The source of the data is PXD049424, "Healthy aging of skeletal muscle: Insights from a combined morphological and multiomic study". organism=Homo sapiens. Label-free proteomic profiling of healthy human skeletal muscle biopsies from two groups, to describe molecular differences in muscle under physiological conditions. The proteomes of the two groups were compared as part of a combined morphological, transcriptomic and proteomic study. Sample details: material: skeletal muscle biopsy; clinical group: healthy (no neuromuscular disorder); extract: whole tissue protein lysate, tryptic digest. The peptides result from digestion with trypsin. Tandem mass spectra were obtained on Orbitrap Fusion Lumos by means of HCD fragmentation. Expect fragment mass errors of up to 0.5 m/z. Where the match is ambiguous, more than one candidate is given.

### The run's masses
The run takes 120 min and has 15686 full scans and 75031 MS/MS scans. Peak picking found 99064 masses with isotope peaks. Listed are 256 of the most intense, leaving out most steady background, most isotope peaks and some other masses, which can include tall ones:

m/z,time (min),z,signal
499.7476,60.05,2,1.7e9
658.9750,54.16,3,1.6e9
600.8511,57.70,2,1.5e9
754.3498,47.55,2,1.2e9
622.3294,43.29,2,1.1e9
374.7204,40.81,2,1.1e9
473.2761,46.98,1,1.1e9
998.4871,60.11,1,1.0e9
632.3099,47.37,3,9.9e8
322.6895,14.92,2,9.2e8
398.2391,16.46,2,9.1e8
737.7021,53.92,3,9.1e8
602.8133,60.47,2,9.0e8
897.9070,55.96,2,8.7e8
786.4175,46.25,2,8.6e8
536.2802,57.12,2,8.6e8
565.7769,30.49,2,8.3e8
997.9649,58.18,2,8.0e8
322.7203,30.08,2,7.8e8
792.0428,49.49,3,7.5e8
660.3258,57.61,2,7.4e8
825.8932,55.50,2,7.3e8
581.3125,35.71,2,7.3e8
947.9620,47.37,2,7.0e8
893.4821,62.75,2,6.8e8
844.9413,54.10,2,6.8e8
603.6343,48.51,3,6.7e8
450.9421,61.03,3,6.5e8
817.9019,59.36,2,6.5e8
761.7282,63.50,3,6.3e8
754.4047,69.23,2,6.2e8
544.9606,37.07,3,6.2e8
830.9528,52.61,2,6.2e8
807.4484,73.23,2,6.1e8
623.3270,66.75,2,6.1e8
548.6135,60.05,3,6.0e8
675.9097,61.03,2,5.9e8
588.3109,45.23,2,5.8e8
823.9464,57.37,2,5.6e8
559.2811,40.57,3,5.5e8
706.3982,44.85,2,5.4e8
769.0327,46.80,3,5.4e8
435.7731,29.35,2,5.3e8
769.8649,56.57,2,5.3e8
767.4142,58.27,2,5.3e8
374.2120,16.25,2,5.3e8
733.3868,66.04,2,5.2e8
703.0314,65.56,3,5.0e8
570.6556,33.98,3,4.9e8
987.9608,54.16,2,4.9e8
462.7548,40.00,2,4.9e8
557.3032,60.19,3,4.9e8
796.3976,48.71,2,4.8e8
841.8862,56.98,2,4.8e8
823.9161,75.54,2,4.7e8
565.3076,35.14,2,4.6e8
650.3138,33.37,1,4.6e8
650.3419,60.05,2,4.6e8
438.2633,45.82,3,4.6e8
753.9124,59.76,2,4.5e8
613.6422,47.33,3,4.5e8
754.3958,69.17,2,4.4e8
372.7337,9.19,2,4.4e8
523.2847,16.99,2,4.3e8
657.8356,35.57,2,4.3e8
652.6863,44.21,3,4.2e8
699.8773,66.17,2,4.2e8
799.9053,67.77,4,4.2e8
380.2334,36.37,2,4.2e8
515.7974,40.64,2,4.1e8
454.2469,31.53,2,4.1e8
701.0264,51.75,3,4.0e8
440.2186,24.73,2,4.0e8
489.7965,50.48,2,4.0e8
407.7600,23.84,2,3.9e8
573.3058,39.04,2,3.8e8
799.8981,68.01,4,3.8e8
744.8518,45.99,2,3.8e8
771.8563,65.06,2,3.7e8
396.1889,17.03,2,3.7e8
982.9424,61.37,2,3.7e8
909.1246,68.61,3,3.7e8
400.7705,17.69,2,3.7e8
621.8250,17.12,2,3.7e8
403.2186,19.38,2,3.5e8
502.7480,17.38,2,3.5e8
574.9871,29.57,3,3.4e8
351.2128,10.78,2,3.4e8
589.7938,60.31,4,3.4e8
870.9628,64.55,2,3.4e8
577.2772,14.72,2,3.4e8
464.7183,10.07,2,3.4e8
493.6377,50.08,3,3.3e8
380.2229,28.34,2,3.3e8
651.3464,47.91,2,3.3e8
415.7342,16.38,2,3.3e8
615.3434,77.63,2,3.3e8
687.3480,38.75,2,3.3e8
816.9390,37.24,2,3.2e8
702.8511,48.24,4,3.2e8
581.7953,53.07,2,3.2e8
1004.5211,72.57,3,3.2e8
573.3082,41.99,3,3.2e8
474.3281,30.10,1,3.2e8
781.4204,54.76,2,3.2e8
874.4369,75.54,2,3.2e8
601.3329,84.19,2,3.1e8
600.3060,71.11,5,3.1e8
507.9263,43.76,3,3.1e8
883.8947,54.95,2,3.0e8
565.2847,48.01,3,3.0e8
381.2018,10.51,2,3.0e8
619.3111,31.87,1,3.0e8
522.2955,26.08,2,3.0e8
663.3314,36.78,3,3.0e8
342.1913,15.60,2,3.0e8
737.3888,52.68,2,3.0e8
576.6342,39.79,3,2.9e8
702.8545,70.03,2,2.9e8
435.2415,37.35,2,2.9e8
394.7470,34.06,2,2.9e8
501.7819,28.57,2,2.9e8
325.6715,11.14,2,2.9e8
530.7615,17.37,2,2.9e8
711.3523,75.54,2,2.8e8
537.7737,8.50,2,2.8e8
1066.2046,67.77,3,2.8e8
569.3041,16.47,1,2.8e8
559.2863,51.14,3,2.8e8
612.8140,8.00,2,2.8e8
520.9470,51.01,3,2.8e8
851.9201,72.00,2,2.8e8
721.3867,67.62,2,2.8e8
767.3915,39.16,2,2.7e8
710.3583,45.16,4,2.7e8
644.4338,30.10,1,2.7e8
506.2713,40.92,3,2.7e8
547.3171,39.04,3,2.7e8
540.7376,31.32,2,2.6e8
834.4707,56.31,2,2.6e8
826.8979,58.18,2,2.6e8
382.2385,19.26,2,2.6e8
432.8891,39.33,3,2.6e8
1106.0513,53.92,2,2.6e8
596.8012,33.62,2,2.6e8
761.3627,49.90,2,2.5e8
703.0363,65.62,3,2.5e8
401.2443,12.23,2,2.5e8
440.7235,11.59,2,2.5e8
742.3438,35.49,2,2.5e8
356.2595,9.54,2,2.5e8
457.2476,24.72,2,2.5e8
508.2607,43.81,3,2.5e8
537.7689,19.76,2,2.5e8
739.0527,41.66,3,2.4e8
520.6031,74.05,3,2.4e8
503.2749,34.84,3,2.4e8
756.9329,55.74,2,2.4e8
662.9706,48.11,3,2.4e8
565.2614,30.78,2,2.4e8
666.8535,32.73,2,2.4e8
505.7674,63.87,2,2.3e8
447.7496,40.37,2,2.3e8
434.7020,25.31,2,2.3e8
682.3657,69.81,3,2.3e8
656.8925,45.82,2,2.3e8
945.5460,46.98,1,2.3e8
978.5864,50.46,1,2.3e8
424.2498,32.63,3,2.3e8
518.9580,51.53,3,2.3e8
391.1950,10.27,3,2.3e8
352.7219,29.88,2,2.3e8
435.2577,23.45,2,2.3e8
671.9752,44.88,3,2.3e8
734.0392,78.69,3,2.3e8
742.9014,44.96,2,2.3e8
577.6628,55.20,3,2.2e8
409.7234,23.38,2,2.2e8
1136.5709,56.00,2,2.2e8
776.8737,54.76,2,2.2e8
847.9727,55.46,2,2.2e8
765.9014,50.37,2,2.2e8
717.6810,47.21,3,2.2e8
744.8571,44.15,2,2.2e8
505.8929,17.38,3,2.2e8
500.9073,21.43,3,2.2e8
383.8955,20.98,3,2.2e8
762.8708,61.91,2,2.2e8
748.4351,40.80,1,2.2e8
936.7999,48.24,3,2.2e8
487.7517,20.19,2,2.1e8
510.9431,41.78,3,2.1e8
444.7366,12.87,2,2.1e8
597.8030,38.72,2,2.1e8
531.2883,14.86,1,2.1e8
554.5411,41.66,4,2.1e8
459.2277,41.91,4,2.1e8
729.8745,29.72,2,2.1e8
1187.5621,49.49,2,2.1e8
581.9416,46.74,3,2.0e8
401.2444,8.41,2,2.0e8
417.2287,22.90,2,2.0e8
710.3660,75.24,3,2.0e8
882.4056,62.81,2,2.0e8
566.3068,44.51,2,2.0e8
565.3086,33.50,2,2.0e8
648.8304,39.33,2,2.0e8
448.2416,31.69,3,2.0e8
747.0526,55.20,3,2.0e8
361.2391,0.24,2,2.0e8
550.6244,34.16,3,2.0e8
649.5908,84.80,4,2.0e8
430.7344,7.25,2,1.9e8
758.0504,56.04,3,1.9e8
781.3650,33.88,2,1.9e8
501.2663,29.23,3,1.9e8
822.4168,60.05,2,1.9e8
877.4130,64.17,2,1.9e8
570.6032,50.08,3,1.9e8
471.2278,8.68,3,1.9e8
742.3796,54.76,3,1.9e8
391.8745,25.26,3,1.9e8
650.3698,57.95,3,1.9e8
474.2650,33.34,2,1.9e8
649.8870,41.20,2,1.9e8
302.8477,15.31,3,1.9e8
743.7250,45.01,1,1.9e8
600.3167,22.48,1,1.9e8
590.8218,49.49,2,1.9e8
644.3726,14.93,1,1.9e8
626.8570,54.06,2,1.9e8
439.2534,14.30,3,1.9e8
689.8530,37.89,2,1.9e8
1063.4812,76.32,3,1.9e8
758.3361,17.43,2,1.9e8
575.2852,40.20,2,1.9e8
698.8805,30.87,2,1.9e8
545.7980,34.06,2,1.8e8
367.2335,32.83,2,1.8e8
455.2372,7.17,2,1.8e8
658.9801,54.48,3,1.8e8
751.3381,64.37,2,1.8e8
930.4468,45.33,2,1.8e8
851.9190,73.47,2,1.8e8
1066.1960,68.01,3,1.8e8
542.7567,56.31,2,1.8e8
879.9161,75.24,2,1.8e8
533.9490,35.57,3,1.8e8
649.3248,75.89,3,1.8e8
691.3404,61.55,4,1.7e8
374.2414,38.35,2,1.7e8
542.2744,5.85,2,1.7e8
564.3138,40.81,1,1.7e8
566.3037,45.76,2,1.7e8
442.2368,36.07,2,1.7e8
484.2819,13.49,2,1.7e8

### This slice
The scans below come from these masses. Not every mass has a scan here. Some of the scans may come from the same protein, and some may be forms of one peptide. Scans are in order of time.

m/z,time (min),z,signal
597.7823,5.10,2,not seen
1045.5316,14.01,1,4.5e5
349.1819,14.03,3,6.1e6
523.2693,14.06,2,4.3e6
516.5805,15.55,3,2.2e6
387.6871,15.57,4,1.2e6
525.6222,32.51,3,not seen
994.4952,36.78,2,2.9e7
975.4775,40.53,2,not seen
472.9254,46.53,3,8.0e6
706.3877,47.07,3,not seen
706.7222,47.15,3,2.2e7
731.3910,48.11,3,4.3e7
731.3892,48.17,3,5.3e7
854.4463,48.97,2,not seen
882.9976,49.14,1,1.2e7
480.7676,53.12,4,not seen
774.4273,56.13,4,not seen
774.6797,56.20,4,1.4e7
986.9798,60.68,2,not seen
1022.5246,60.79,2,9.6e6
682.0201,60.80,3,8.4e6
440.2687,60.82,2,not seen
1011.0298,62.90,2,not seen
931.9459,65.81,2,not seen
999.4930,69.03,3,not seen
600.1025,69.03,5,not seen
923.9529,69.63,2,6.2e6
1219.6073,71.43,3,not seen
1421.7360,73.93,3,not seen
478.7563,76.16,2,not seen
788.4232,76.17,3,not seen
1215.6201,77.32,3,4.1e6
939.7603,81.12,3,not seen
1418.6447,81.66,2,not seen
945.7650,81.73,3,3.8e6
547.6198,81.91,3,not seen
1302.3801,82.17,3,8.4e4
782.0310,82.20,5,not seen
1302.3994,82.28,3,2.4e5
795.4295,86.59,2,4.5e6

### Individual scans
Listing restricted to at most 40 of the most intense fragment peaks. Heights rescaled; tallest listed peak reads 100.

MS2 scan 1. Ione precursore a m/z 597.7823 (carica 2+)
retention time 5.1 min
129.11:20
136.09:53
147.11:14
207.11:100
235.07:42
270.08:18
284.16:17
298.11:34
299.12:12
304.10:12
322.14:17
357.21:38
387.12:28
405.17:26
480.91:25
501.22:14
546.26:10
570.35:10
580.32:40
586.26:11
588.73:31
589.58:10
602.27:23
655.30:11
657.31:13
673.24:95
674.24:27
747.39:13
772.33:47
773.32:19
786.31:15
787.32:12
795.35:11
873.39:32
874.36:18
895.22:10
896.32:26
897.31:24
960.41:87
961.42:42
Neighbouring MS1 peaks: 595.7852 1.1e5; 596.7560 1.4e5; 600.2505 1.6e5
Interpreted peaks:
- y1, 147.11
- y2, 284.16
- y3, 387.12
- y4, 501.22
- y5, 602.27
- y6, 673.24
- y7, 772.33
- y8, 873.39
- y9, 960.41
- y9^2, 480.91
- b2, 235.07
- b3, 322.14
- y1-H2O, 129.11
- y6-H2O, 655.30
- b3-H2O, 304.10
- b4-H2O, 405.17
- a2, 207.11
- precursor-H2O^2, 588.73
- Imm-Y, 136.09
- y6 isotope, 674.24
- y7 isotope, 773.32
- y8 isotope, 874.36
- y9 isotope, 961.42
Putative peptide: AYSTVATNCHK - very high, 99%
Protein: Titin (TTN, Q8WZ42)

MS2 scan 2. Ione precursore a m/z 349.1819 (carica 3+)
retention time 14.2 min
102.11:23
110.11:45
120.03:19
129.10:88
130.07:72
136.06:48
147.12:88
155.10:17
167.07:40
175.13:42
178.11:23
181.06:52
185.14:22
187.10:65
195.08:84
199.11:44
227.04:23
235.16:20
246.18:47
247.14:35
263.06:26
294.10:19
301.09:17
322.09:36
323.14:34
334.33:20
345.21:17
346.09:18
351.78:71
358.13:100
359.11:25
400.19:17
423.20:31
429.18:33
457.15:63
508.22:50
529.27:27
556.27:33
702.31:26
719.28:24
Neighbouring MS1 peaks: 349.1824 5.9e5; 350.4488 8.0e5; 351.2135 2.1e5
Interpreted peaks:
- y1, 147.12
- y2, 246.18
- y3, 345.21
- y4, 508.22
- y6, 702.31
- y6^2, 351.78
- y6^3, 235.16
- y1-H2O, 129.10
- b2-H2O, 227.04
- a1, 102.11
- Imm-H, 110.11
- Imm-Y, 136.06
Putative peptide: EDVGHYVVK - very high, 99%
Protein: Titin (TTN, Q8WZ42)

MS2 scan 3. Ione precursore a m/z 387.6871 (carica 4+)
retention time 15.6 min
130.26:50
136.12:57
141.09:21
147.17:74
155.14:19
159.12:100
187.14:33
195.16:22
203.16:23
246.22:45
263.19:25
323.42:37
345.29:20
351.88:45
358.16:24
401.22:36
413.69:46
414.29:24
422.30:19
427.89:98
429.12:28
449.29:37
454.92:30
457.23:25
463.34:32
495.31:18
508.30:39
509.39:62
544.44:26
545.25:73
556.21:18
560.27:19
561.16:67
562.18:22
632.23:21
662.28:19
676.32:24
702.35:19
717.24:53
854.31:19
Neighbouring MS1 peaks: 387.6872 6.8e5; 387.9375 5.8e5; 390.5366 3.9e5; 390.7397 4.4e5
Compared with scan 2, the neutral mass is about 502.20 Da heavier. Shared peaks include scan 2's y1, y2, y3, y4, y6 and y6^2.
Interpreted peaks:
- y1, 147.17
- y2, 246.22
- y3, 345.29
- y4, 508.30
- y5^2, 323.42
- y6, 702.35
- y6^2, 351.88
- y7^2, 401.22
- y11^3, 454.92
- y12^2, 717.24
- b2, 187.14
- b5, 632.23
- a2, 159.12
- Imm-Y, 136.12
Putative peptide: DAC[Carbamidomethyl]REDVGHYVVK - very high, 99%
Protein: Titin (TTN, Q8WZ42)

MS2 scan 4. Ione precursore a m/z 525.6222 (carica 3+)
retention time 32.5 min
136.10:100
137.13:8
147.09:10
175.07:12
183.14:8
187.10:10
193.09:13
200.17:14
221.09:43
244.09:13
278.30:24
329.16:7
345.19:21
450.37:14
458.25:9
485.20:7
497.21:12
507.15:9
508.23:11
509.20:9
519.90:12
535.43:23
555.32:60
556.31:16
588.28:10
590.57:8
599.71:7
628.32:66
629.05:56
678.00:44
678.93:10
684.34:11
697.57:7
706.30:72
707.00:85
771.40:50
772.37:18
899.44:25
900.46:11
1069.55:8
Interpreted peaks:
- y1, 175.07
- y3, 345.19
- y4, 458.25
- y5, 555.32
- y5^2, 278.30
- y6, 684.34
- y7, 771.40
- y8, 899.44
- y8^2, 450.37
- y9^2, 507.15
- y10, 1069.55
- y10^2, 535.43
- y11^2, 599.71
- y12^2, 628.32
- y13^2, 678.00
- y14^2, 706.30
- b2, 221.09
- y14-H2O^2, 697.57
- a2, 193.09
- precursor-H2O^3, 519.90
- Imm-Y, 136.10
- y5 isotope, 556.31
- y7 isotope, 772.37
- y8 isotope, 900.46
Putative peptide: YGVGEGLKSEPIVAR - very high, 99%
Protein: Titin (TTN, Q8WZ42)

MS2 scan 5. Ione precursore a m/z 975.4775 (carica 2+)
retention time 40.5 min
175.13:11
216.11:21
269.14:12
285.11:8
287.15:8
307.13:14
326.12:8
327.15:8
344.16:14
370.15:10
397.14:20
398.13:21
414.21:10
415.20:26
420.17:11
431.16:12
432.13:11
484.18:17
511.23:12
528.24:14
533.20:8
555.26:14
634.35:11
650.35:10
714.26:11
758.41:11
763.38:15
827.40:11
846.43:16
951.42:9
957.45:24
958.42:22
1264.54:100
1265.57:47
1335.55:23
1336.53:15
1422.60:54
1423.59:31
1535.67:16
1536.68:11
Interpreted peaks:
- y2, 307.13
- y3, 420.17
- y4, 533.20
- y5, 634.35
- y6, 763.38
- y8, 951.42
- y11, 1264.54
- y12, 1335.55
- y13, 1422.60
- y14, 1535.67
- b2, 216.11
- b3, 287.15
- b4, 344.16
- b5, 415.20
- b6, 528.24
- y7-H2O, 846.43
- b3-H2O, 269.14
- b4-H2O, 326.12
- b4-NH3, 327.15
- b5-H2O, 397.14
- b5-NH3, 398.13
- b6-NH3, 511.23
- y11 isotope, 1265.57
- y12 isotope, 1336.53
- y13 isotope, 1423.59
- y14 isotope, 1536.68
Putative peptide: NTAGAISAPSESTETIIC[Carbamidomethyl]K - very high, 99%
Protein: Titin (TTN, Q8WZ42)

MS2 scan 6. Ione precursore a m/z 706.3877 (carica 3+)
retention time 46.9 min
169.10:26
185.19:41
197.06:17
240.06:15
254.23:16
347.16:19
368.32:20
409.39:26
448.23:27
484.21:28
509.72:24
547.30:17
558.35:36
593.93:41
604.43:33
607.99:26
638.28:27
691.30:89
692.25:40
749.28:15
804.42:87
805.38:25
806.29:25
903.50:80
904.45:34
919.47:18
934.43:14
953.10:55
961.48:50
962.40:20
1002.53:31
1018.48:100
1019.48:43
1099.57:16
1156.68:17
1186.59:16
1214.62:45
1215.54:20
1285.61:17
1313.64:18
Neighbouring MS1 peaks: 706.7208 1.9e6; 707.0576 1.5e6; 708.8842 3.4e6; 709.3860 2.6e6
Interpreted peaks:
- y3, 347.16
- y4, 448.23
- y5, 547.30
- y6, 604.43
- y7, 691.30
- y8, 804.42
- y9, 903.50
- y10, 1002.53
- y11, 1099.57
- y12, 1156.68
- y13, 1285.61
- y19^2, 953.10
- b4, 484.21
- b6, 638.28
- b7^2, 368.32
- b9, 961.48
- b10, 1018.48
- b10^2, 509.72
- b11^2, 558.35
- b12, 1214.62
- b12^2, 607.99
- b13, 1313.64
- a2, 185.19
- y7 isotope, 692.25
- y8 isotope, 805.38
- y9 isotope, 904.45
- b9 isotope, 962.40
- b10 isotope, 1019.48
- b12 isotope, 1215.54
Putative peptide: VLDRPGPPEGPVVISGVTAEK - high, 90%
Protein: Titin (TTN, Q8WZ42)

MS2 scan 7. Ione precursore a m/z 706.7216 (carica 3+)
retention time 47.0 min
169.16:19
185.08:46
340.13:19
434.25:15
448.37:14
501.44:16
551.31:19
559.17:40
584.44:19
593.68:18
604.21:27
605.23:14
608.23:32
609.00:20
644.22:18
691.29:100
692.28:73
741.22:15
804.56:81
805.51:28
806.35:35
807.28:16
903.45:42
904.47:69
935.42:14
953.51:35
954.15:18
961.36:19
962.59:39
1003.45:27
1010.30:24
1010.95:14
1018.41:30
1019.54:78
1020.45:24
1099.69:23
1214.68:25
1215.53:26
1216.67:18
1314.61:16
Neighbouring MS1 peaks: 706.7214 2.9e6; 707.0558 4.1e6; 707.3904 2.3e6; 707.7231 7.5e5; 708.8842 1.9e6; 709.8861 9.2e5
Interpreted peaks: no ion series assigned
Putative peptide: not identified

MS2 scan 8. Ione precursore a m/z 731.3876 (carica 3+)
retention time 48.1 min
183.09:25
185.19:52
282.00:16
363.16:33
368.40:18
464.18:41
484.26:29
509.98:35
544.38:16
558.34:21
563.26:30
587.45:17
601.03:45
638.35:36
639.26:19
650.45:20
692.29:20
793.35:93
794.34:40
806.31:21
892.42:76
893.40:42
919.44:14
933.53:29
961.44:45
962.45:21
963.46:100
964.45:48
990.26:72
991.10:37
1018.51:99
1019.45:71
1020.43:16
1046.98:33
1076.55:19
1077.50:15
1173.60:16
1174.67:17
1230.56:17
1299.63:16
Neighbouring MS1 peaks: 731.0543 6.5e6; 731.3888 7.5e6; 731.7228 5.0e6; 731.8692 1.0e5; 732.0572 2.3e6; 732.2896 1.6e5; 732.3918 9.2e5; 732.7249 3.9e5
Interpreted peaks:
- y3, 363.16
- y4, 464.18
- y5, 563.26
- y6, 692.29
- y7, 793.35
- y8, 892.42
- y9, 963.46
- y10, 1076.55
- y11, 1173.60
- y11^2, 587.45
- y12, 1230.56
- y19^2, 990.26
- y20^2, 1046.98
- b4, 484.26
- b6, 638.35
- b7^2, 368.40
- b9, 961.44
- b10, 1018.51
- b10^2, 509.98
- b11^2, 558.34
- b13, 1299.63
- b13^2, 650.45
- a2, 185.19
- a9, 933.53
- b6 isotope, 639.26
- y7 isotope, 794.34
- y8 isotope, 893.40
- b9 isotope, 962.45
- y9 isotope, 964.45
- b10 isotope, 1019.45
- y10 isotope, 1077.50
Putative peptide: VLDRPGPPEGPLAVTEVTSEK with an M+1 precursor - moderate, 80%
Protein: Titin (TTN, Q8WZ42), if the peptide is right

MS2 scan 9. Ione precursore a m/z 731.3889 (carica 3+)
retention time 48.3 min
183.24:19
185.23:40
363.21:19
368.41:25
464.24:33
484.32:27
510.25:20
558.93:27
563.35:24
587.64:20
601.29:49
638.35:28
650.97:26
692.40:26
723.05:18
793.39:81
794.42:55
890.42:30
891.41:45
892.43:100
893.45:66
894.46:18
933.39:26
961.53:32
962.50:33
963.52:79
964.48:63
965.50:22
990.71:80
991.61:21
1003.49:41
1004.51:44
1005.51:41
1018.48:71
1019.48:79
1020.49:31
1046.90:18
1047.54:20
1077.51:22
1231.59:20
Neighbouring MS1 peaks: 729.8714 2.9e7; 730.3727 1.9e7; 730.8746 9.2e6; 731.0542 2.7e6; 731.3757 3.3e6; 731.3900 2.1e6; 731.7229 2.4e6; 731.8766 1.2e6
Interpreted peaks: no ion series assigned
Putative peptide: no confident match

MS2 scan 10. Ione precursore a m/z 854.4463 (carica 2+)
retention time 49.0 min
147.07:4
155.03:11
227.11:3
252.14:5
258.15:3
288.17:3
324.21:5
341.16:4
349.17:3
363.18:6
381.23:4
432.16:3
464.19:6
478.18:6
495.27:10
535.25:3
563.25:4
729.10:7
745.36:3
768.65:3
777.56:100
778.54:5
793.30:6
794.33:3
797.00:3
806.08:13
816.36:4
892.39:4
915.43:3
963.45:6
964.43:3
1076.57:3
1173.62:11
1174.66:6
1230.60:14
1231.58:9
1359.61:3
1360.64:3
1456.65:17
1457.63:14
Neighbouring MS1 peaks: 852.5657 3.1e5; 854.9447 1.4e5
Interpreted peaks:
- y1, 147.07
- y3, 363.18
- y4, 464.19
- y5, 563.25
- y7, 793.30
- y8, 892.39
- y9, 963.45
- y10, 1076.57
- y11, 1173.62
- y12, 1230.60
- y13, 1359.61
- y14, 1456.65
- y15^2, 777.56
- y16^2, 806.08
- b2, 155.03
- b3, 252.14
- b4, 349.17
- b5, 478.18
- b6, 535.25
- b8, 745.36
- b9, 816.36
- b10, 915.43
- y2-H2O, 258.15
- y16-H2O^2, 797.00
- y7 isotope, 794.33
- y9 isotope, 964.43
- y11 isotope, 1174.66
- y12 isotope, 1231.58
- y13 isotope, 1360.64
- y14 isotope, 1457.63
Putative peptide: PGPPEGPLAVTEVTSEK - very high, 99%
Protein: Titin (TTN, Q8WZ42)

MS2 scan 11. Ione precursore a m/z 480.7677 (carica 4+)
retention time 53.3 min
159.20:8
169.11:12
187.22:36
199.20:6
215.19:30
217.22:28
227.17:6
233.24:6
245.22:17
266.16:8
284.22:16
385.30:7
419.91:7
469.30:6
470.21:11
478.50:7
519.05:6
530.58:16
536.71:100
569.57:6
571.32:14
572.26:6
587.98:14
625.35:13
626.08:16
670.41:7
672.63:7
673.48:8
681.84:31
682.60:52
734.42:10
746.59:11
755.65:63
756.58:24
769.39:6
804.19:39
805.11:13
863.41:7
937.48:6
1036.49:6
Interpreted peaks:
- y2, 284.22
- y3, 470.21
- y4, 571.32
- y5, 670.41
- y7^2, 419.91
- y9, 1036.49
- y9^2, 519.05
- y11^2, 625.35
- y12^2, 681.84
- y13^2, 755.65
- y14^2, 804.19
- y14^3, 536.71
- y15^3, 569.57
- b2, 215.19
- b12^2, 626.08
- y2-H2O, 266.16
- y10-H2O^2, 587.98
- y13-H2O^2, 746.59
- a2, 187.22
- Imm-W, 159.20
- y4 isotope, 572.26
Putative peptide: VDVPFIGRPTPAVTWHK - very high, 99%
Protein: Titin (TTN, Q8WZ42)

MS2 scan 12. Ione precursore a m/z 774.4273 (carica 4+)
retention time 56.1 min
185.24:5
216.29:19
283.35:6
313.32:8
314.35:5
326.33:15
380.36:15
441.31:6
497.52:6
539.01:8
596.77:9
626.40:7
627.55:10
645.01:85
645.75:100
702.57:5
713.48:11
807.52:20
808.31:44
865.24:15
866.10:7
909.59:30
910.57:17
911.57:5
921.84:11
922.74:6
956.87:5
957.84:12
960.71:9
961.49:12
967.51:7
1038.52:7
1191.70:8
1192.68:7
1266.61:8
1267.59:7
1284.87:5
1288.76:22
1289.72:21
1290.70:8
Interpreted peaks:
- y6, 713.48
- y8, 909.59
- y11^2, 596.77
- y12, 1288.76
- y12^2, 645.01
- y13^2, 702.57
- y15^2, 807.52
- y16^2, 865.24
- y17^2, 921.84
- y27^3, 960.71
- b2, 216.29
- b12^2, 627.55
- b3 or b6^2, 313.32
- y11 or b23^2, 1191.70
- y8 isotope, 910.57
- y12 isotope, 1289.72
Putative peptide: SKPSKPSEPMLALDPIDPPGKPVPLNITR - high, 90%
Protein: Titin (TTN, Q8WZ42)

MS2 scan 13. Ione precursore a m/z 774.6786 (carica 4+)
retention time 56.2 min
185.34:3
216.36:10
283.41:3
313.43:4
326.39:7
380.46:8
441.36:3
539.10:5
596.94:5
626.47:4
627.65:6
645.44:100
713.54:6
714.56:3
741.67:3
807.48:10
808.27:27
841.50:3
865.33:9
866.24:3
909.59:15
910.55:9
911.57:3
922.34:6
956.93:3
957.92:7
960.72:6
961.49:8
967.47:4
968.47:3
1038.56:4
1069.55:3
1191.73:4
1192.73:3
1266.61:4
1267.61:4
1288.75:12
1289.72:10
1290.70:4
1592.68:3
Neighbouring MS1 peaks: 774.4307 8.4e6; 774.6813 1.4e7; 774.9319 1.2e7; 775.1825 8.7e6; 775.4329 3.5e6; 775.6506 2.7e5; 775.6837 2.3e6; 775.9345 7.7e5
Relative to scan 12, this peptide measures about 1.01 Da heavier. Recurring here: scan 12's b2, b12^2, y11^2 and y12^2.
Interpreted peaks:
- y9, 1038.56
- y11^2, 596.94
- y12^2, 645.44
- y15^2, 808.27
- y17^2, 922.34
- y18^2, 957.92
- b2, 216.36
- b8, 841.50
- b10, 1069.55
- b12^2, 627.65
- b14^2, 741.67
- b23^2, 1191.73
Putative peptide: SKPSKPSEPMLALDPIDPPGKPVPLN[Deamidated]ITR - moderate, 70%
Protein: Titin (TTN, Q8WZ42), if the peptide is right

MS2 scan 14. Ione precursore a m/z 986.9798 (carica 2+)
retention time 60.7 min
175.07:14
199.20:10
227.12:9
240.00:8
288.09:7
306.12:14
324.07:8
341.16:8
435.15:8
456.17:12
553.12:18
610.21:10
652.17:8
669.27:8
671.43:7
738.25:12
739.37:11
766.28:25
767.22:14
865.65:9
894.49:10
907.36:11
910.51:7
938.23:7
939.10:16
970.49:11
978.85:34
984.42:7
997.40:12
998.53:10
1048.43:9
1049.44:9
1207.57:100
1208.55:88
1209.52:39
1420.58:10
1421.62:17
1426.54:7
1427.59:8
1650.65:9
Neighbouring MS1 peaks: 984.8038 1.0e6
Interpreted peaks:
- y1, 175.07
- y3, 435.15
- y7, 910.51
- y8, 997.40
- y10, 1207.57
- y13, 1420.58
- y17^2, 938.23
- b3, 324.07
- b5, 553.12
- b6, 610.21
- b8, 766.28
- y2-H2O, 288.09
- b14-H2O, 1421.62
- b16-NH3, 1650.65
- a8, 738.25
- y2 or b3-H2O, 306.12
- precursor-NH3^2, 978.85
- b8 isotope, 767.22
- y10 isotope, 1208.55
Putative peptide: PPENDGGVPISNYVVEMR - very high, 99%
Protein: Titin (TTN, Q8WZ42)

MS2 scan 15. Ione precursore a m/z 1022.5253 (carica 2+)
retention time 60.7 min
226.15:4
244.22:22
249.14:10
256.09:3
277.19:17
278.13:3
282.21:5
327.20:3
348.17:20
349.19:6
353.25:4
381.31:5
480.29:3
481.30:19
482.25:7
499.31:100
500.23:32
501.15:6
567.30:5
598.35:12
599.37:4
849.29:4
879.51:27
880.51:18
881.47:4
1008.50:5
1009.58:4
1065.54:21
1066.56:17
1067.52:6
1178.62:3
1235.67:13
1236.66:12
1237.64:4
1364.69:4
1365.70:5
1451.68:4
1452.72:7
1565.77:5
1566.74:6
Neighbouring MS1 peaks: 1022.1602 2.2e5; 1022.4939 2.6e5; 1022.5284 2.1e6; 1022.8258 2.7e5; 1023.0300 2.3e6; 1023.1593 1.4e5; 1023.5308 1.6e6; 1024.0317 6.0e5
Interpreted peaks:
- y2, 244.22
- y5, 499.31
- y6, 598.35
- y9, 879.51
- y11, 1065.54
- y12, 1178.62
- y13, 1235.67
- y14, 1364.69
- y15, 1451.68
- y16, 1565.77
- b2, 277.19
- b3, 348.17
- y2-H2O, 226.15
- y3-H2O, 327.20
- y5-H2O, 481.30
- b8-NH3, 849.29
- a2, 249.14
- y5 isotope, 500.23
- y6 isotope, 599.37
- y9 isotope, 880.51
- y11 isotope, 1066.56
- y13 isotope, 1236.66
Putative peptide: IYAMNSEGLGEPALVPGTPK - very high, 99%
Protein: Titin (TTN, Q8WZ42)

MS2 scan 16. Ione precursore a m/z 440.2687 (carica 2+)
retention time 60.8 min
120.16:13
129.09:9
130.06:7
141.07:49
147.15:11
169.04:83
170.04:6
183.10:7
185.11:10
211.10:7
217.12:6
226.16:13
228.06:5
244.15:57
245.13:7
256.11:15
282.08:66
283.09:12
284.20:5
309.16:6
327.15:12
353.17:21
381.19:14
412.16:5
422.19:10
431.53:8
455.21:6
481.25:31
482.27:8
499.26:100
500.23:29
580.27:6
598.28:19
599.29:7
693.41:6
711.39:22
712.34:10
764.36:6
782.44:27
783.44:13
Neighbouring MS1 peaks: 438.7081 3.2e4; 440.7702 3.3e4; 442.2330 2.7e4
Relative to scan 15, the neutral mass is about 1164.51 Da lighter. The peaks in common include that scan's y2, y5 and y6.
Interpreted peaks:
- y1, 147.15
- y2, 244.15
- y5, 499.26
- y6, 598.28
- y7, 711.39
- y8, 782.44
- b2, 169.04
- b3, 282.08
- b4, 381.19
- y1-H2O, 129.09
- y2-H2O, 226.16
- y3-H2O, 327.15
- y6-H2O, 580.27
- y7-H2O, 693.41
- y8-H2O, 764.36
- a2, 141.07
- a4, 353.17
- y5 isotope, 500.23
- y6 isotope, 599.29
- y7 isotope, 712.34
- y8 isotope, 783.44
Putative peptide: PALVPGTPK - very high, 99%
Protein: Titin (TTN, Q8WZ42)

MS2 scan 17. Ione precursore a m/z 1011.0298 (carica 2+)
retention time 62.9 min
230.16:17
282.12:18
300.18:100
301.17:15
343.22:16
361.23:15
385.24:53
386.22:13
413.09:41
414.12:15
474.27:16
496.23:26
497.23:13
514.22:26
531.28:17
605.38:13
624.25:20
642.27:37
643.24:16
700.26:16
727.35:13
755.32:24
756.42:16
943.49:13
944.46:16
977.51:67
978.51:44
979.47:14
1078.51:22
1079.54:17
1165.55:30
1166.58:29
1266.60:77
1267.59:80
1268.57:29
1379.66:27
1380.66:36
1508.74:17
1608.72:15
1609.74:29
Interpreted peaks:
- y3, 361.23
- y4, 474.27
- y5, 605.38
- y9, 977.51
- y10, 1078.51
- y11, 1165.55
- y12, 1266.60
- y13, 1379.66
- y15, 1608.72
- b3, 300.18
- b4, 413.09
- b5, 514.22
- b6, 642.27
- b7, 755.32
- b9, 943.49
- y3-H2O, 343.22
- b3-H2O, 282.12
- b5-H2O, 496.23
- b6-H2O, 624.25
- a4, 385.24
- a7, 727.35
- b4 isotope, 414.12
- b6 isotope, 643.24
- y9 isotope, 978.51
- y10 isotope, 1079.54
Putative peptide: PSDITQITSTPTSSMLTIK - very high, 99%
Protein: Titin (TTN, Q8WZ42)

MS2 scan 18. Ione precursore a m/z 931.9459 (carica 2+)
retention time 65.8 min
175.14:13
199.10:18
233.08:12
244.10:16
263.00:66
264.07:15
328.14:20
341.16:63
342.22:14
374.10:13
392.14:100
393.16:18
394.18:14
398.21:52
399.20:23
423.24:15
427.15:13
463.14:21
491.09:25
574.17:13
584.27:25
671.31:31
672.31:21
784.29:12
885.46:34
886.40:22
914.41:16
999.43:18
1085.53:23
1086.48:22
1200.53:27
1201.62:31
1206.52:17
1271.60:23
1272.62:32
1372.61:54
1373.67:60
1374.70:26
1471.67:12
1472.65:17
Interpreted peaks:
- y2, 244.10
- y3, 341.16
- y4, 398.21
- y5, 584.27
- y6, 671.31
- y7, 784.29
- y8, 885.46
- y10, 1085.53
- y11, 1200.53
- y12, 1271.60
- y13, 1372.61
- y14, 1471.67
- b2, 263.00
- b3, 392.14
- b4, 491.09
- b3-H2O, 374.10
- b5-H2O, 574.17
- a4, 463.14
- b3 isotope, 393.16
- y8 isotope, 886.40
Putative peptide: M[Oxidation]DEVTADSITLSWGPPK - very high, 99%
Protein: Titin (TTN, Q8WZ42)

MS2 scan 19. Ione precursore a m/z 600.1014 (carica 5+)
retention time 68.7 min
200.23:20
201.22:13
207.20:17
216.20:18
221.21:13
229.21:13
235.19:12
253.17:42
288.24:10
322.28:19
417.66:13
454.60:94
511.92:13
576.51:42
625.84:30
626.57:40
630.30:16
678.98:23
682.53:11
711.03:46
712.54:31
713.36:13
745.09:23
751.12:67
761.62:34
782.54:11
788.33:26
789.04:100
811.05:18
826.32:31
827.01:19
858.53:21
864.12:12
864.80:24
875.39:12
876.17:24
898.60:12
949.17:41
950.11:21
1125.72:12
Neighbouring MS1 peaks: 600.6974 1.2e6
Interpreted peaks:
- y2, 322.28
- y6^2, 454.60
- y7^2, 511.92
- y8^2, 576.51
- y9^2, 625.84
- y10^2, 682.53
- y11^2, 711.03
- y12^2, 761.62
- y13^2, 811.05
- y14^2, 875.39
- y15^2, 949.17
- y16^3, 678.98
- y17^3, 712.54
- y18^2, 1125.72
- y18^3, 751.12
- y20^3, 826.32
- y21^3, 864.12
- b14^2, 789.04
- b3-H2O, 288.24
Putative peptide: ASFTNIIDTHFEVTGLVEDHRYEFR - high, 90%
Protein: Titin (TTN, Q8WZ42)

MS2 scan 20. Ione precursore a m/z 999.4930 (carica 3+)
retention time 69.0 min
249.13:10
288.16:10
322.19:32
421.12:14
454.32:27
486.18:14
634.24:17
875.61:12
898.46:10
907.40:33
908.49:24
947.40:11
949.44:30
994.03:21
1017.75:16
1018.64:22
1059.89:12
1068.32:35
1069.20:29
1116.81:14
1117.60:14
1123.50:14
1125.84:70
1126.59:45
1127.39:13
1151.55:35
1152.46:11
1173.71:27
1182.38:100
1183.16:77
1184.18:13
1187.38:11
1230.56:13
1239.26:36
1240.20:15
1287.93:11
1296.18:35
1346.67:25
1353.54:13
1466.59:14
Same neutral mass as scan 19, in a different charge state and at about the same time. The peaks in common include scan 19's y2, y6^2, y14^2, y15^2 and y18^2.
Interpreted peaks:
- y2, 322.19
- y6, 907.40
- y6^2, 454.32
- y8, 1151.55
- y14^2, 875.61
- y15^2, 949.44
- y16^2, 1017.75
- y17^2, 1068.32
- y18^2, 1125.84
- y19^2, 1182.38
- b6, 634.24
- b3-H2O, 288.16
- b11-NH3, 1230.56
- y6 isotope, 908.49
- y8 isotope, 1152.46
Putative peptide: ASFTNIIDTHFEVTGLVEDHRYEFR - high, 90%
Protein: Titin (TTN, Q8WZ42)

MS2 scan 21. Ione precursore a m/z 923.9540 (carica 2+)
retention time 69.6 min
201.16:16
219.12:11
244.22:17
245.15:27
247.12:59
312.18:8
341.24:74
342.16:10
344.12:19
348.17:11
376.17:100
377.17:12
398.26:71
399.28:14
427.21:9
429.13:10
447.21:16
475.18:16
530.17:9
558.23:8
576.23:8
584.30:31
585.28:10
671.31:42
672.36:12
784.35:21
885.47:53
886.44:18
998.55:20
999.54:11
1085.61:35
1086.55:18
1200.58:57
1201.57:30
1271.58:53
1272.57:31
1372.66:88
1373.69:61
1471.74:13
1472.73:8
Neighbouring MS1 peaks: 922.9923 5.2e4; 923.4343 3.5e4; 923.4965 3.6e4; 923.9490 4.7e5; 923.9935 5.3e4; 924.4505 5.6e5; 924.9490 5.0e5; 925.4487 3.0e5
Compared with scan 18, this peptide measures about 15.98 Da lighter. Recurring here: scan 18's y6, y7, y8, y10, y11, y12, y13 and y14. Moved by the same mass: scan 18's b2 to 247.12, b3 to 376.17, b4 to 475.18.
Interpreted peaks:
- y2, 244.22
- y3, 341.24
- y4, 398.26
- y5, 584.30
- y6, 671.31
- y7, 784.35
- y8, 885.47
- y9, 998.55
- y10, 1085.61
- y11, 1200.58
- y12, 1271.58
- y13, 1372.66
- y14, 1471.74
- b2, 247.12
- b3, 376.17
- b4, 475.18
- b5, 576.23
- b5-H2O, 558.23
- a2, 219.12
- a3, 348.17
- a4, 447.21
- b3 isotope, 377.17
- y4 isotope, 399.28
- y5 isotope, 585.28
- y6 isotope, 672.36
- y8 isotope, 886.44
- y9 isotope, 999.54
- y10 isotope, 1086.55
- y11 isotope, 1201.57
- y12 isotope, 1272.57
- y13 isotope, 1373.69
- y14 isotope, 1472.73
Putative peptide: MDEVTADSITLSWGPPK - high, 90%
Protein: Titin (TTN, Q8WZ42)

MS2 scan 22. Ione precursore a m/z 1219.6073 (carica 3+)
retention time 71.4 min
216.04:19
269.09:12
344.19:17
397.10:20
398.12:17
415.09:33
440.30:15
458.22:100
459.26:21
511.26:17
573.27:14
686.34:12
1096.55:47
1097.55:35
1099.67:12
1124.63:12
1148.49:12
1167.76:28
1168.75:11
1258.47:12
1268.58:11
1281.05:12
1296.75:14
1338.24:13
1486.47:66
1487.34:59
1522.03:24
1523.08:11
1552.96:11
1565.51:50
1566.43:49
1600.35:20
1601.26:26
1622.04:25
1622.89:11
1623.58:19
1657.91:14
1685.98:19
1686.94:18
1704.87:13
Interpreted peaks:
- y4, 458.22
- y5, 573.27
- y10, 1096.55
- y11, 1167.76
- y12, 1296.75
- y27^2, 1522.03
- y28^2, 1565.51
- y29^2, 1622.04
- y31^2, 1685.98
- b2, 216.04
- b5, 415.09
- b21^2, 1099.67
- b24^2, 1281.05
- b30^2, 1600.35
- y4-H2O, 440.30
- b3-H2O, 269.09
- b5-H2O, 397.10
- b4 or y3-NH3, 344.19
- b6-NH3 or b11^2, 511.26
- y6 or b8, 686.34
- y26^2 or b28^2, 1486.47
- y4 isotope, 459.26
- y10 isotope, 1097.55
- y11 isotope, 1168.75
Putative peptide: NTAGAISAPSESTETIIC[Carbamidomethyl]KDEYEAPTIVLDPTIK with a sodium ion in place of a proton (+21.982 Da) (unlocalised) - low, 40%
Protein: Titin (TTN, Q8WZ42), if the peptide is right

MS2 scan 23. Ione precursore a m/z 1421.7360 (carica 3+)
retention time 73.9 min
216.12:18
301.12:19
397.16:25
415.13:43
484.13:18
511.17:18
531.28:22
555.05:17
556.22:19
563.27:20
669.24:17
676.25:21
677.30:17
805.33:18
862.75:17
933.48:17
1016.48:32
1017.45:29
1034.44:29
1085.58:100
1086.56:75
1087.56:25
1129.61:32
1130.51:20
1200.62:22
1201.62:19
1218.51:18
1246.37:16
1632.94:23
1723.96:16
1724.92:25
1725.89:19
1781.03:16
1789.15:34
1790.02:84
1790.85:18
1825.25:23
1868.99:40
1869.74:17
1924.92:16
Interpreted peaks:
- y5, 531.28
- y10, 1085.58
- y11, 1200.62
- y16, 1723.96
- y16^2, 862.75
- y32^2, 1789.15
- y35^2, 1924.92
- b2, 216.12
- b5, 415.13
- b5-H2O, 397.16
- b6-NH3, 511.17
- b8-NH3, 669.24
- y10 isotope, 1086.56
- y11 isotope, 1201.62
Putative peptide: NTAGAISAPSESTETIIC[Carbamidomethyl]KDEYEAPTIVLDPTIKDGLTIK with an M+1 precursor - low, 60%
Protein: Titin (TTN, Q8WZ42), if the peptide is right

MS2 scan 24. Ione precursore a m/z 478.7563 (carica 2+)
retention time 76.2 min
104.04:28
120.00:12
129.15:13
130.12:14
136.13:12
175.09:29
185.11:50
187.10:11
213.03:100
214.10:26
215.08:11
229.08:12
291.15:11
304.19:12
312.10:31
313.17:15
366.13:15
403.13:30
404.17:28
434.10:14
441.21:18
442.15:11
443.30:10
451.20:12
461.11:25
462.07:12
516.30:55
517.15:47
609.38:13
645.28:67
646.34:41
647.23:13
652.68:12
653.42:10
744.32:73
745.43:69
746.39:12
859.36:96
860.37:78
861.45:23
Interpreted peaks:
- y1, 175.09
- y2, 304.19
- y3, 403.13
- y4, 516.30
- y5, 645.28
- y6, 744.32
- y7, 859.36
- b2, 213.03
- b3, 312.10
- b4, 441.21
- b6, 653.42
- a2, 185.11
Putative peptide: PDVEIVER - very high, 99%
Protein: Titin (TTN, Q8WZ42)

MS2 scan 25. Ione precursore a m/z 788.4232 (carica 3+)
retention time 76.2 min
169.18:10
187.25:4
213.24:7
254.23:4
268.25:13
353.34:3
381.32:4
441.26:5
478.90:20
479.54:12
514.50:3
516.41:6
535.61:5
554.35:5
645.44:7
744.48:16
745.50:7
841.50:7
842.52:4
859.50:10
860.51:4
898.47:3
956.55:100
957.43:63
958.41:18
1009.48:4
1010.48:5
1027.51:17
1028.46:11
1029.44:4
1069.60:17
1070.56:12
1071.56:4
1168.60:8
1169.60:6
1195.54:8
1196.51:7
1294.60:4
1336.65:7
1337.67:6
Against scan 24, the neutral mass is about 1406.75 Da heavier. The peaks in common include scan 24's y4, y5, y6 and y7.
Interpreted peaks:
- y4, 516.41
- y5, 645.44
- y6, 744.48
- y7, 859.50
- y8, 956.55
- y8^2, 478.90
- y9, 1069.60
- y10, 1168.60
- y12, 1336.65
- b10, 898.47
- b11, 1027.51
- b11^2, 514.50
- b13, 1195.54
- b14, 1294.60
- b3-H2O, 254.23
- b11-H2O, 1009.48
- b11-NH3, 1010.48
- y6 isotope, 745.50
- y7 isotope, 860.51
- y8 isotope, 957.43
- b11 isotope, 1028.46
- y9 isotope, 1070.56
- y10 isotope, 1169.60
- b13 isotope, 1196.51
- y12 isotope, 1337.67
Putative peptide: ISAINDAGVGEPAVIPDVEIVER - high, 90%
Protein: Titin (TTN, Q8WZ42)

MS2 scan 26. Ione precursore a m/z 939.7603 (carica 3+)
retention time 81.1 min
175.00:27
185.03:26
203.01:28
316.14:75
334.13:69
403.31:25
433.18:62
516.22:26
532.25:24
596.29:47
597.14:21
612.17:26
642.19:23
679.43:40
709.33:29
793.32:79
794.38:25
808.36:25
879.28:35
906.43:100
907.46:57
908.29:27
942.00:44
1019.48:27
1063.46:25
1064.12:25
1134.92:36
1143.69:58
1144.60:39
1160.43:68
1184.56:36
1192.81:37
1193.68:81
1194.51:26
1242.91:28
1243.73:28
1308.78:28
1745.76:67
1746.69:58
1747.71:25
Interpreted peaks:
- y3, 403.31
- y4, 516.22
- y5, 679.43
- y6, 793.32
- y7, 906.43
- y8, 1019.48
- y16, 1745.76
- y17^2, 942.00
- y19^2, 1063.46
- y19^3, 709.33
- y20^2, 1143.69
- y21^2, 1192.81
- y22^2, 1242.91
- b2, 203.01
- b3, 334.13
- b4, 433.18
- b5, 532.25
- b2-H2O, 185.03
- y1 or a2, 175.00
- y6 isotope, 794.38
- y7 isotope, 907.46
- y16 isotope, 1746.69
Putative peptide: DSMVVC[Carbamidomethyl]WGHPD[Dehydrated]SDGGSEIINYIVER - very low, 25%; else DSMVVC[Carbamidomethyl]WGHPDSD[Dehydrated]GGSEIINYIVER - very low, 25%; else DSMVVC[Carbamidomethyl]WGHPDS[Dehydrated]DGGSEIINYIVER - very low, 10%; else DSMVVC[Carbamidomethyl]WGHPDSDGGS[Dehydrated]EIINYIVER - very low, 10%
The fragments leave the site open.
Protein: Titin (TTN, Q8WZ42), if the peptide is right

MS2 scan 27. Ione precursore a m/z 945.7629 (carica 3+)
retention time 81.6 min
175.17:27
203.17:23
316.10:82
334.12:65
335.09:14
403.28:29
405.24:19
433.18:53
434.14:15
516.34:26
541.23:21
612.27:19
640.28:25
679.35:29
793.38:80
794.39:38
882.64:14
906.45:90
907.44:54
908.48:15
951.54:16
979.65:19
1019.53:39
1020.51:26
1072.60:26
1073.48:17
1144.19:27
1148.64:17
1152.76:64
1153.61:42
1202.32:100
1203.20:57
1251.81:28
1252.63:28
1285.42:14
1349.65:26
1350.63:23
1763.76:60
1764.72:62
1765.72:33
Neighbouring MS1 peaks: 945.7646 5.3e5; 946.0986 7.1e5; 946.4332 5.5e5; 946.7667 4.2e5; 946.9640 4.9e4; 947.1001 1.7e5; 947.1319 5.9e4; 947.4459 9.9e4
Interpreted peaks:
- y1, 175.17
- y3, 403.28
- y4, 516.34
- y5, 679.35
- y6, 793.38
- y7, 906.45
- y8, 1019.53
- y9, 1148.64
- y12, 1349.65
- y16, 1763.76
- y16^2, 882.64
- y18^2, 979.65
- y19^2, 1072.60
- y20^2, 1152.76
- y21^2, 1202.32
- y22^2, 1251.81
- b2, 203.17
- b3, 334.12
- b4, 433.18
- b3-H2O, 316.10
- a4, 405.24
- b4 isotope, 434.14
- y6 isotope, 794.39
- y7 isotope, 907.44
- y8 isotope, 1020.51
- y12 isotope, 1350.63
- y16 isotope, 1764.72
Putative peptide: DSMVVC[Carbamidomethyl]WGHPDSDGGSEIINYIVER - very high, 99%
Protein: Titin (TTN, Q8WZ42)

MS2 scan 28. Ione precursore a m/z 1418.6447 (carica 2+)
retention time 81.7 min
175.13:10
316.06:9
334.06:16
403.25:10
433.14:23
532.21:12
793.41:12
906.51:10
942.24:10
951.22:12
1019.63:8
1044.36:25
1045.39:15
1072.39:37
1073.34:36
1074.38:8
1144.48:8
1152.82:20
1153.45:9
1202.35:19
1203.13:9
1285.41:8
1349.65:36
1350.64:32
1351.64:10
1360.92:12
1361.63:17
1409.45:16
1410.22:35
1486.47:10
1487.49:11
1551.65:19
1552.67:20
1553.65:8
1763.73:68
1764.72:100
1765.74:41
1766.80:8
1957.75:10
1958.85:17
Interpreted peaks:
- y3, 403.25
- y6, 793.41
- y7, 906.51
- y8, 1019.63
- y12, 1349.65
- y14, 1551.65
- y16, 1763.73
- y17^2, 951.22
- y18, 1957.75
- y20^2, 1152.82
- y21^2, 1202.35
- y24^2, 1360.92
- b3, 334.06
- b4, 433.14
- b5, 532.21
- b9, 1072.39
- b13, 1486.47
- y20-NH3^2, 1144.48
- b3-H2O, 316.06
- a9, 1044.36
- y1 or a2, 175.13
- y12 isotope, 1350.64
- b13 isotope, 1487.49
- y14 isotope, 1552.67
Putative peptide: DSMVVC[Carbamidomethyl]WGHPDSDGGSEIINYIVER with an M+1 precursor - very high, 99%
Protein: Titin (TTN, Q8WZ42)

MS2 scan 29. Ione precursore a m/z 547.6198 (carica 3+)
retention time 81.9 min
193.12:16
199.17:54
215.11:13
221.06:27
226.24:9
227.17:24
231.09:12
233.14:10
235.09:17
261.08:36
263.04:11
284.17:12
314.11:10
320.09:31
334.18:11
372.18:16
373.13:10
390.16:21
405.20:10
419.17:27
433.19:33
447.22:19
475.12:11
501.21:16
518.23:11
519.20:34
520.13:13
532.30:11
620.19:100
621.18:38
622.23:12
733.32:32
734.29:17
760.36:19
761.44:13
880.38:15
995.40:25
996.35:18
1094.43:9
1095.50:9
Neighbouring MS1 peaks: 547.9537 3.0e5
Interpreted peaks: no ion series assigned
Putative peptide: not identified

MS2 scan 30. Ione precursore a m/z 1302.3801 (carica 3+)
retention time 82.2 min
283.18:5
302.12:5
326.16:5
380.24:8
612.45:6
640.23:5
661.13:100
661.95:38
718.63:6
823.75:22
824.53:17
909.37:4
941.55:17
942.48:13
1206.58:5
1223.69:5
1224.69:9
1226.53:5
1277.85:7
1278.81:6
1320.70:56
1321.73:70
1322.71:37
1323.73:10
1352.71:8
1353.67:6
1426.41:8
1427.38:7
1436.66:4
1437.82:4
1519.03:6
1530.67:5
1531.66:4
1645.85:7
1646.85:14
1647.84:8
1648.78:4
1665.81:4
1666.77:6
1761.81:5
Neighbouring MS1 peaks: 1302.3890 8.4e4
Interpreted peaks:
- y11, 1224.69
- y12, 1321.73
- y12^2, 661.13
- y13, 1436.66
- y15, 1646.85
- y24^2, 1277.85
- y27^2, 1426.41
- y29^2, 1519.03
- b3, 302.12
- b31^2, 1530.67
- y11-H2O, 1206.58
- b10-NH3, 909.37
- y15^2 or b17-H2O^2, 823.75
- y12 isotope, 1322.71
- y13 isotope, 1437.82
Putative peptide: VMAINLAGVGKPSLPSEPVVALDPIDPPGKPEVIN[Deamidated]ITR - low, 55%; else VMAIN[Deamidated]LAGVGKPSLPSEPVVALDPIDPPGKPEVINITR - very low, 5%
The fragments leave the site open.
Protein: Titin (TTN, Q8WZ42), if the peptide is right

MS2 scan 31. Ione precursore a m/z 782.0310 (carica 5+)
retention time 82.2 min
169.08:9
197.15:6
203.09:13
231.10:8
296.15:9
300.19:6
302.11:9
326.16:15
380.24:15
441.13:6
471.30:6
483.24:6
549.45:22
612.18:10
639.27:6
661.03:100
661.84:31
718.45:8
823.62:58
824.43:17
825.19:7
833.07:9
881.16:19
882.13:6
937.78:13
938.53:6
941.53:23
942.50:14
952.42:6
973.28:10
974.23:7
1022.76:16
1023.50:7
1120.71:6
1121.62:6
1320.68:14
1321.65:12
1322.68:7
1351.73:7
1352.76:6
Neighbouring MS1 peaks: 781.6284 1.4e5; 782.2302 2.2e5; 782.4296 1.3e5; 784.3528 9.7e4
Interpreted peaks:
- y8, 941.53
- y8^2, 471.30
- y12, 1320.68
- y12^2, 661.03
- y13^2, 718.45
- y15^2, 823.62
- y16^2, 881.16
- y17^2, 937.78
- y18^2, 973.28
- y19^2, 1022.76
- y21^2, 1120.71
- b2, 231.10
- b3, 302.11
- a2, 203.09
- y8 isotope, 942.50
- y12 isotope, 1321.65
Putative peptide: VMAIN[Deamidated]LAGVGKPSLPSEPVVALDPIDPPGKPEVINITR with an M+1 precursor - moderate, 65%; else VMAINLAGVGKPSLPSEPVVALDPIDPPGKPEVINITR with an M+2 precursor - very low, 25%
The 1 Da shift has two readings: isotope or deamidation.
Protein: Titin (TTN, Q8WZ42)

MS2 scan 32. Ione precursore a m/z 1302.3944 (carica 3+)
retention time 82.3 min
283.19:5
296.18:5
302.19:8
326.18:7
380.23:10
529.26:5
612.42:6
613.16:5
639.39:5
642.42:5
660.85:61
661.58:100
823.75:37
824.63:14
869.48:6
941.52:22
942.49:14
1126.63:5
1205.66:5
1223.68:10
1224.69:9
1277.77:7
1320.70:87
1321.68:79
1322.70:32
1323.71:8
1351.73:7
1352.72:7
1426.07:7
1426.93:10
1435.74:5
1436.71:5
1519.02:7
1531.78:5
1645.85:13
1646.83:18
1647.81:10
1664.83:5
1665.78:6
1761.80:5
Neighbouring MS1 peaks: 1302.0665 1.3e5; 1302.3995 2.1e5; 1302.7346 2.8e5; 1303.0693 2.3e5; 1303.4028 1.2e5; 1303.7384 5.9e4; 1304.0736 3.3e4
Interpreted peaks:
- y8, 941.52
- y10, 1126.63
- y11, 1223.68
- y11^2, 612.42
- y12, 1320.70
- y12^2, 660.85
- y13, 1435.74
- y15, 1645.85
- y15^2, 823.75
- y27^2, 1426.07
- b3, 302.19
- b5, 529.26
- b6, 642.42
- b9, 869.48
- b14, 1351.73
- b17, 1664.83
- b18, 1761.80
- y11-H2O, 1205.66
- y14-NH3, 1531.78
- b17-H2O, 1646.83
- y8 isotope, 942.49
- y11 isotope, 1224.69
- y12 isotope, 1321.68
- b14 isotope, 1352.72
- y13 isotope, 1436.71
- b17 isotope, 1665.78
Putative peptide: VMAINLAGVGKPSLPSEPVVALDPIDPPGKPEVINITR with an M+1 precursor - high, 90%
Protein: Titin (TTN, Q8WZ42)

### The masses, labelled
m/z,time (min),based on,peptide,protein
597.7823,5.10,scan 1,AYSTVATNCHK,TTN
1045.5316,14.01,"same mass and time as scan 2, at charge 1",EDVGHYVVK,TTN
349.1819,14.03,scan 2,EDVGHYVVK,TTN
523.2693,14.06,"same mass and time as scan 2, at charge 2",EDVGHYVVK,TTN
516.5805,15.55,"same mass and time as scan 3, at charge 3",DAC[Carbamidomethyl]REDVGHYVVK,TTN
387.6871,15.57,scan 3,DAC[Carbamidomethyl]REDVGHYVVK,TTN
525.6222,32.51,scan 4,YGVGEGLKSEPIVAR,TTN
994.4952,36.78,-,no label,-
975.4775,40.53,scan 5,NTAGAISAPSESTETIIC[Carbamidomethyl]K,TTN
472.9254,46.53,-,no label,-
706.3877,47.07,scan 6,VLDRPGPPEGPVVISGVTAEK,TTN
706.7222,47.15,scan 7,no label,-
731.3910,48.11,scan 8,VLDRPGPPEGPLAVTEVTSEK with an M+1 precursor (uncertain),"TTN, if the peptide is right"
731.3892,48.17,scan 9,no label,-
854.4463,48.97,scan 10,PGPPEGPLAVTEVTSEK,TTN
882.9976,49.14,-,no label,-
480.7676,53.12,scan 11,VDVPFIGRPTPAVTWHK,TTN
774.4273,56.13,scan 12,SKPSKPSEPMLALDPIDPPGKPVPLNITR,TTN
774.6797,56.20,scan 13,SKPSKPSEPMLALDPIDPPGKPVPLN[Deamidated]ITR (uncertain),"TTN, if the peptide is right"
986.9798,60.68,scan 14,PPENDGGVPISNYVVEMR,TTN
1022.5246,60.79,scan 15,IYAMNSEGLGEPALVPGTPK,TTN
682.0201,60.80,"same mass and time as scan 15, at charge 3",IYAMNSEGLGEPALVPGTPK,TTN
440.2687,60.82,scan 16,PALVPGTPK,TTN
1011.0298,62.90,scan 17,PSDITQITSTPTSSMLTIK,TTN
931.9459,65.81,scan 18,M[Oxidation]DEVTADSITLSWGPPK,TTN
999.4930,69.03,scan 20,ASFTNIIDTHFEVTGLVEDHRYEFR,TTN
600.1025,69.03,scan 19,ASFTNIIDTHFEVTGLVEDHRYEFR,TTN
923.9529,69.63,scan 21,MDEVTADSITLSWGPPK,TTN
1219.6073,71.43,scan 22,"NTAGAISAPSESTETIIC[Carbamidomethyl]KDEYEAPTIVLDPTIK plus a sodium ion in place of a proton (+21.982 Da), site not determined (only a guess)","TTN, if the peptide is right"
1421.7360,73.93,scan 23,NTAGAISAPSESTETIIC[Carbamidomethyl]KDEYEAPTIVLDPTIKDGLTIK with an M+1 precursor (uncertain),"TTN, if the peptide is right"
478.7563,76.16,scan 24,PDVEIVER,TTN
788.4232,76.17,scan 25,ISAINDAGVGEPAVIPDVEIVER,TTN
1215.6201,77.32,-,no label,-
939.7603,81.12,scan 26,DSMVVC[Carbamidomethyl]WGHPD[Dehydrated]SDGGSEIINYIVER (only a guess),"TTN, if the peptide is right"
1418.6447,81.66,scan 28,DSMVVC[Carbamidomethyl]WGHPDSDGGSEIINYIVER with an M+1 precursor,TTN
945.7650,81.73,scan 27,DSMVVC[Carbamidomethyl]WGHPDSDGGSEIINYIVER,TTN
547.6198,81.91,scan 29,no label,-
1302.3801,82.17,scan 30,VMAINLAGVGKPSLPSEPVVALDPIDPPGKPEVIN[Deamidated]ITR (uncertain),"TTN, if the peptide is right"
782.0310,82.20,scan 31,VMAIN[Deamidated]LAGVGKPSLPSEPVVALDPIDPPGKPEVINITR with an M+1 precursor (uncertain),TTN
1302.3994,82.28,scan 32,VMAINLAGVGKPSLPSEPVVALDPIDPPGKPEVINITR with an M+1 precursor,TTN
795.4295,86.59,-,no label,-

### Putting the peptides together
- Scans 1, 2, 3, 4, 5, 6, 10, 11, 12, 14, 15, 16, 17, 18, 19, 20, 21, 24, 25, 27, 28, 31 and 32: 19 peptides of Titin (TTN, Q8WZ42). These scans cover residues 21083-21097, 21177-21214, 21279-21297, 21349-21367, 21675-21697, 22109-22126, 22269-22297, 22482-22498, 22596-22620, 22758-22777, 22924-22934, 23094-23110, 23136-23148, 23177-23193, 23415-23439 and 23560-23580 of its 34350 residues. Scans 8, 13, 22, 23, 26 and 30 may belong here too.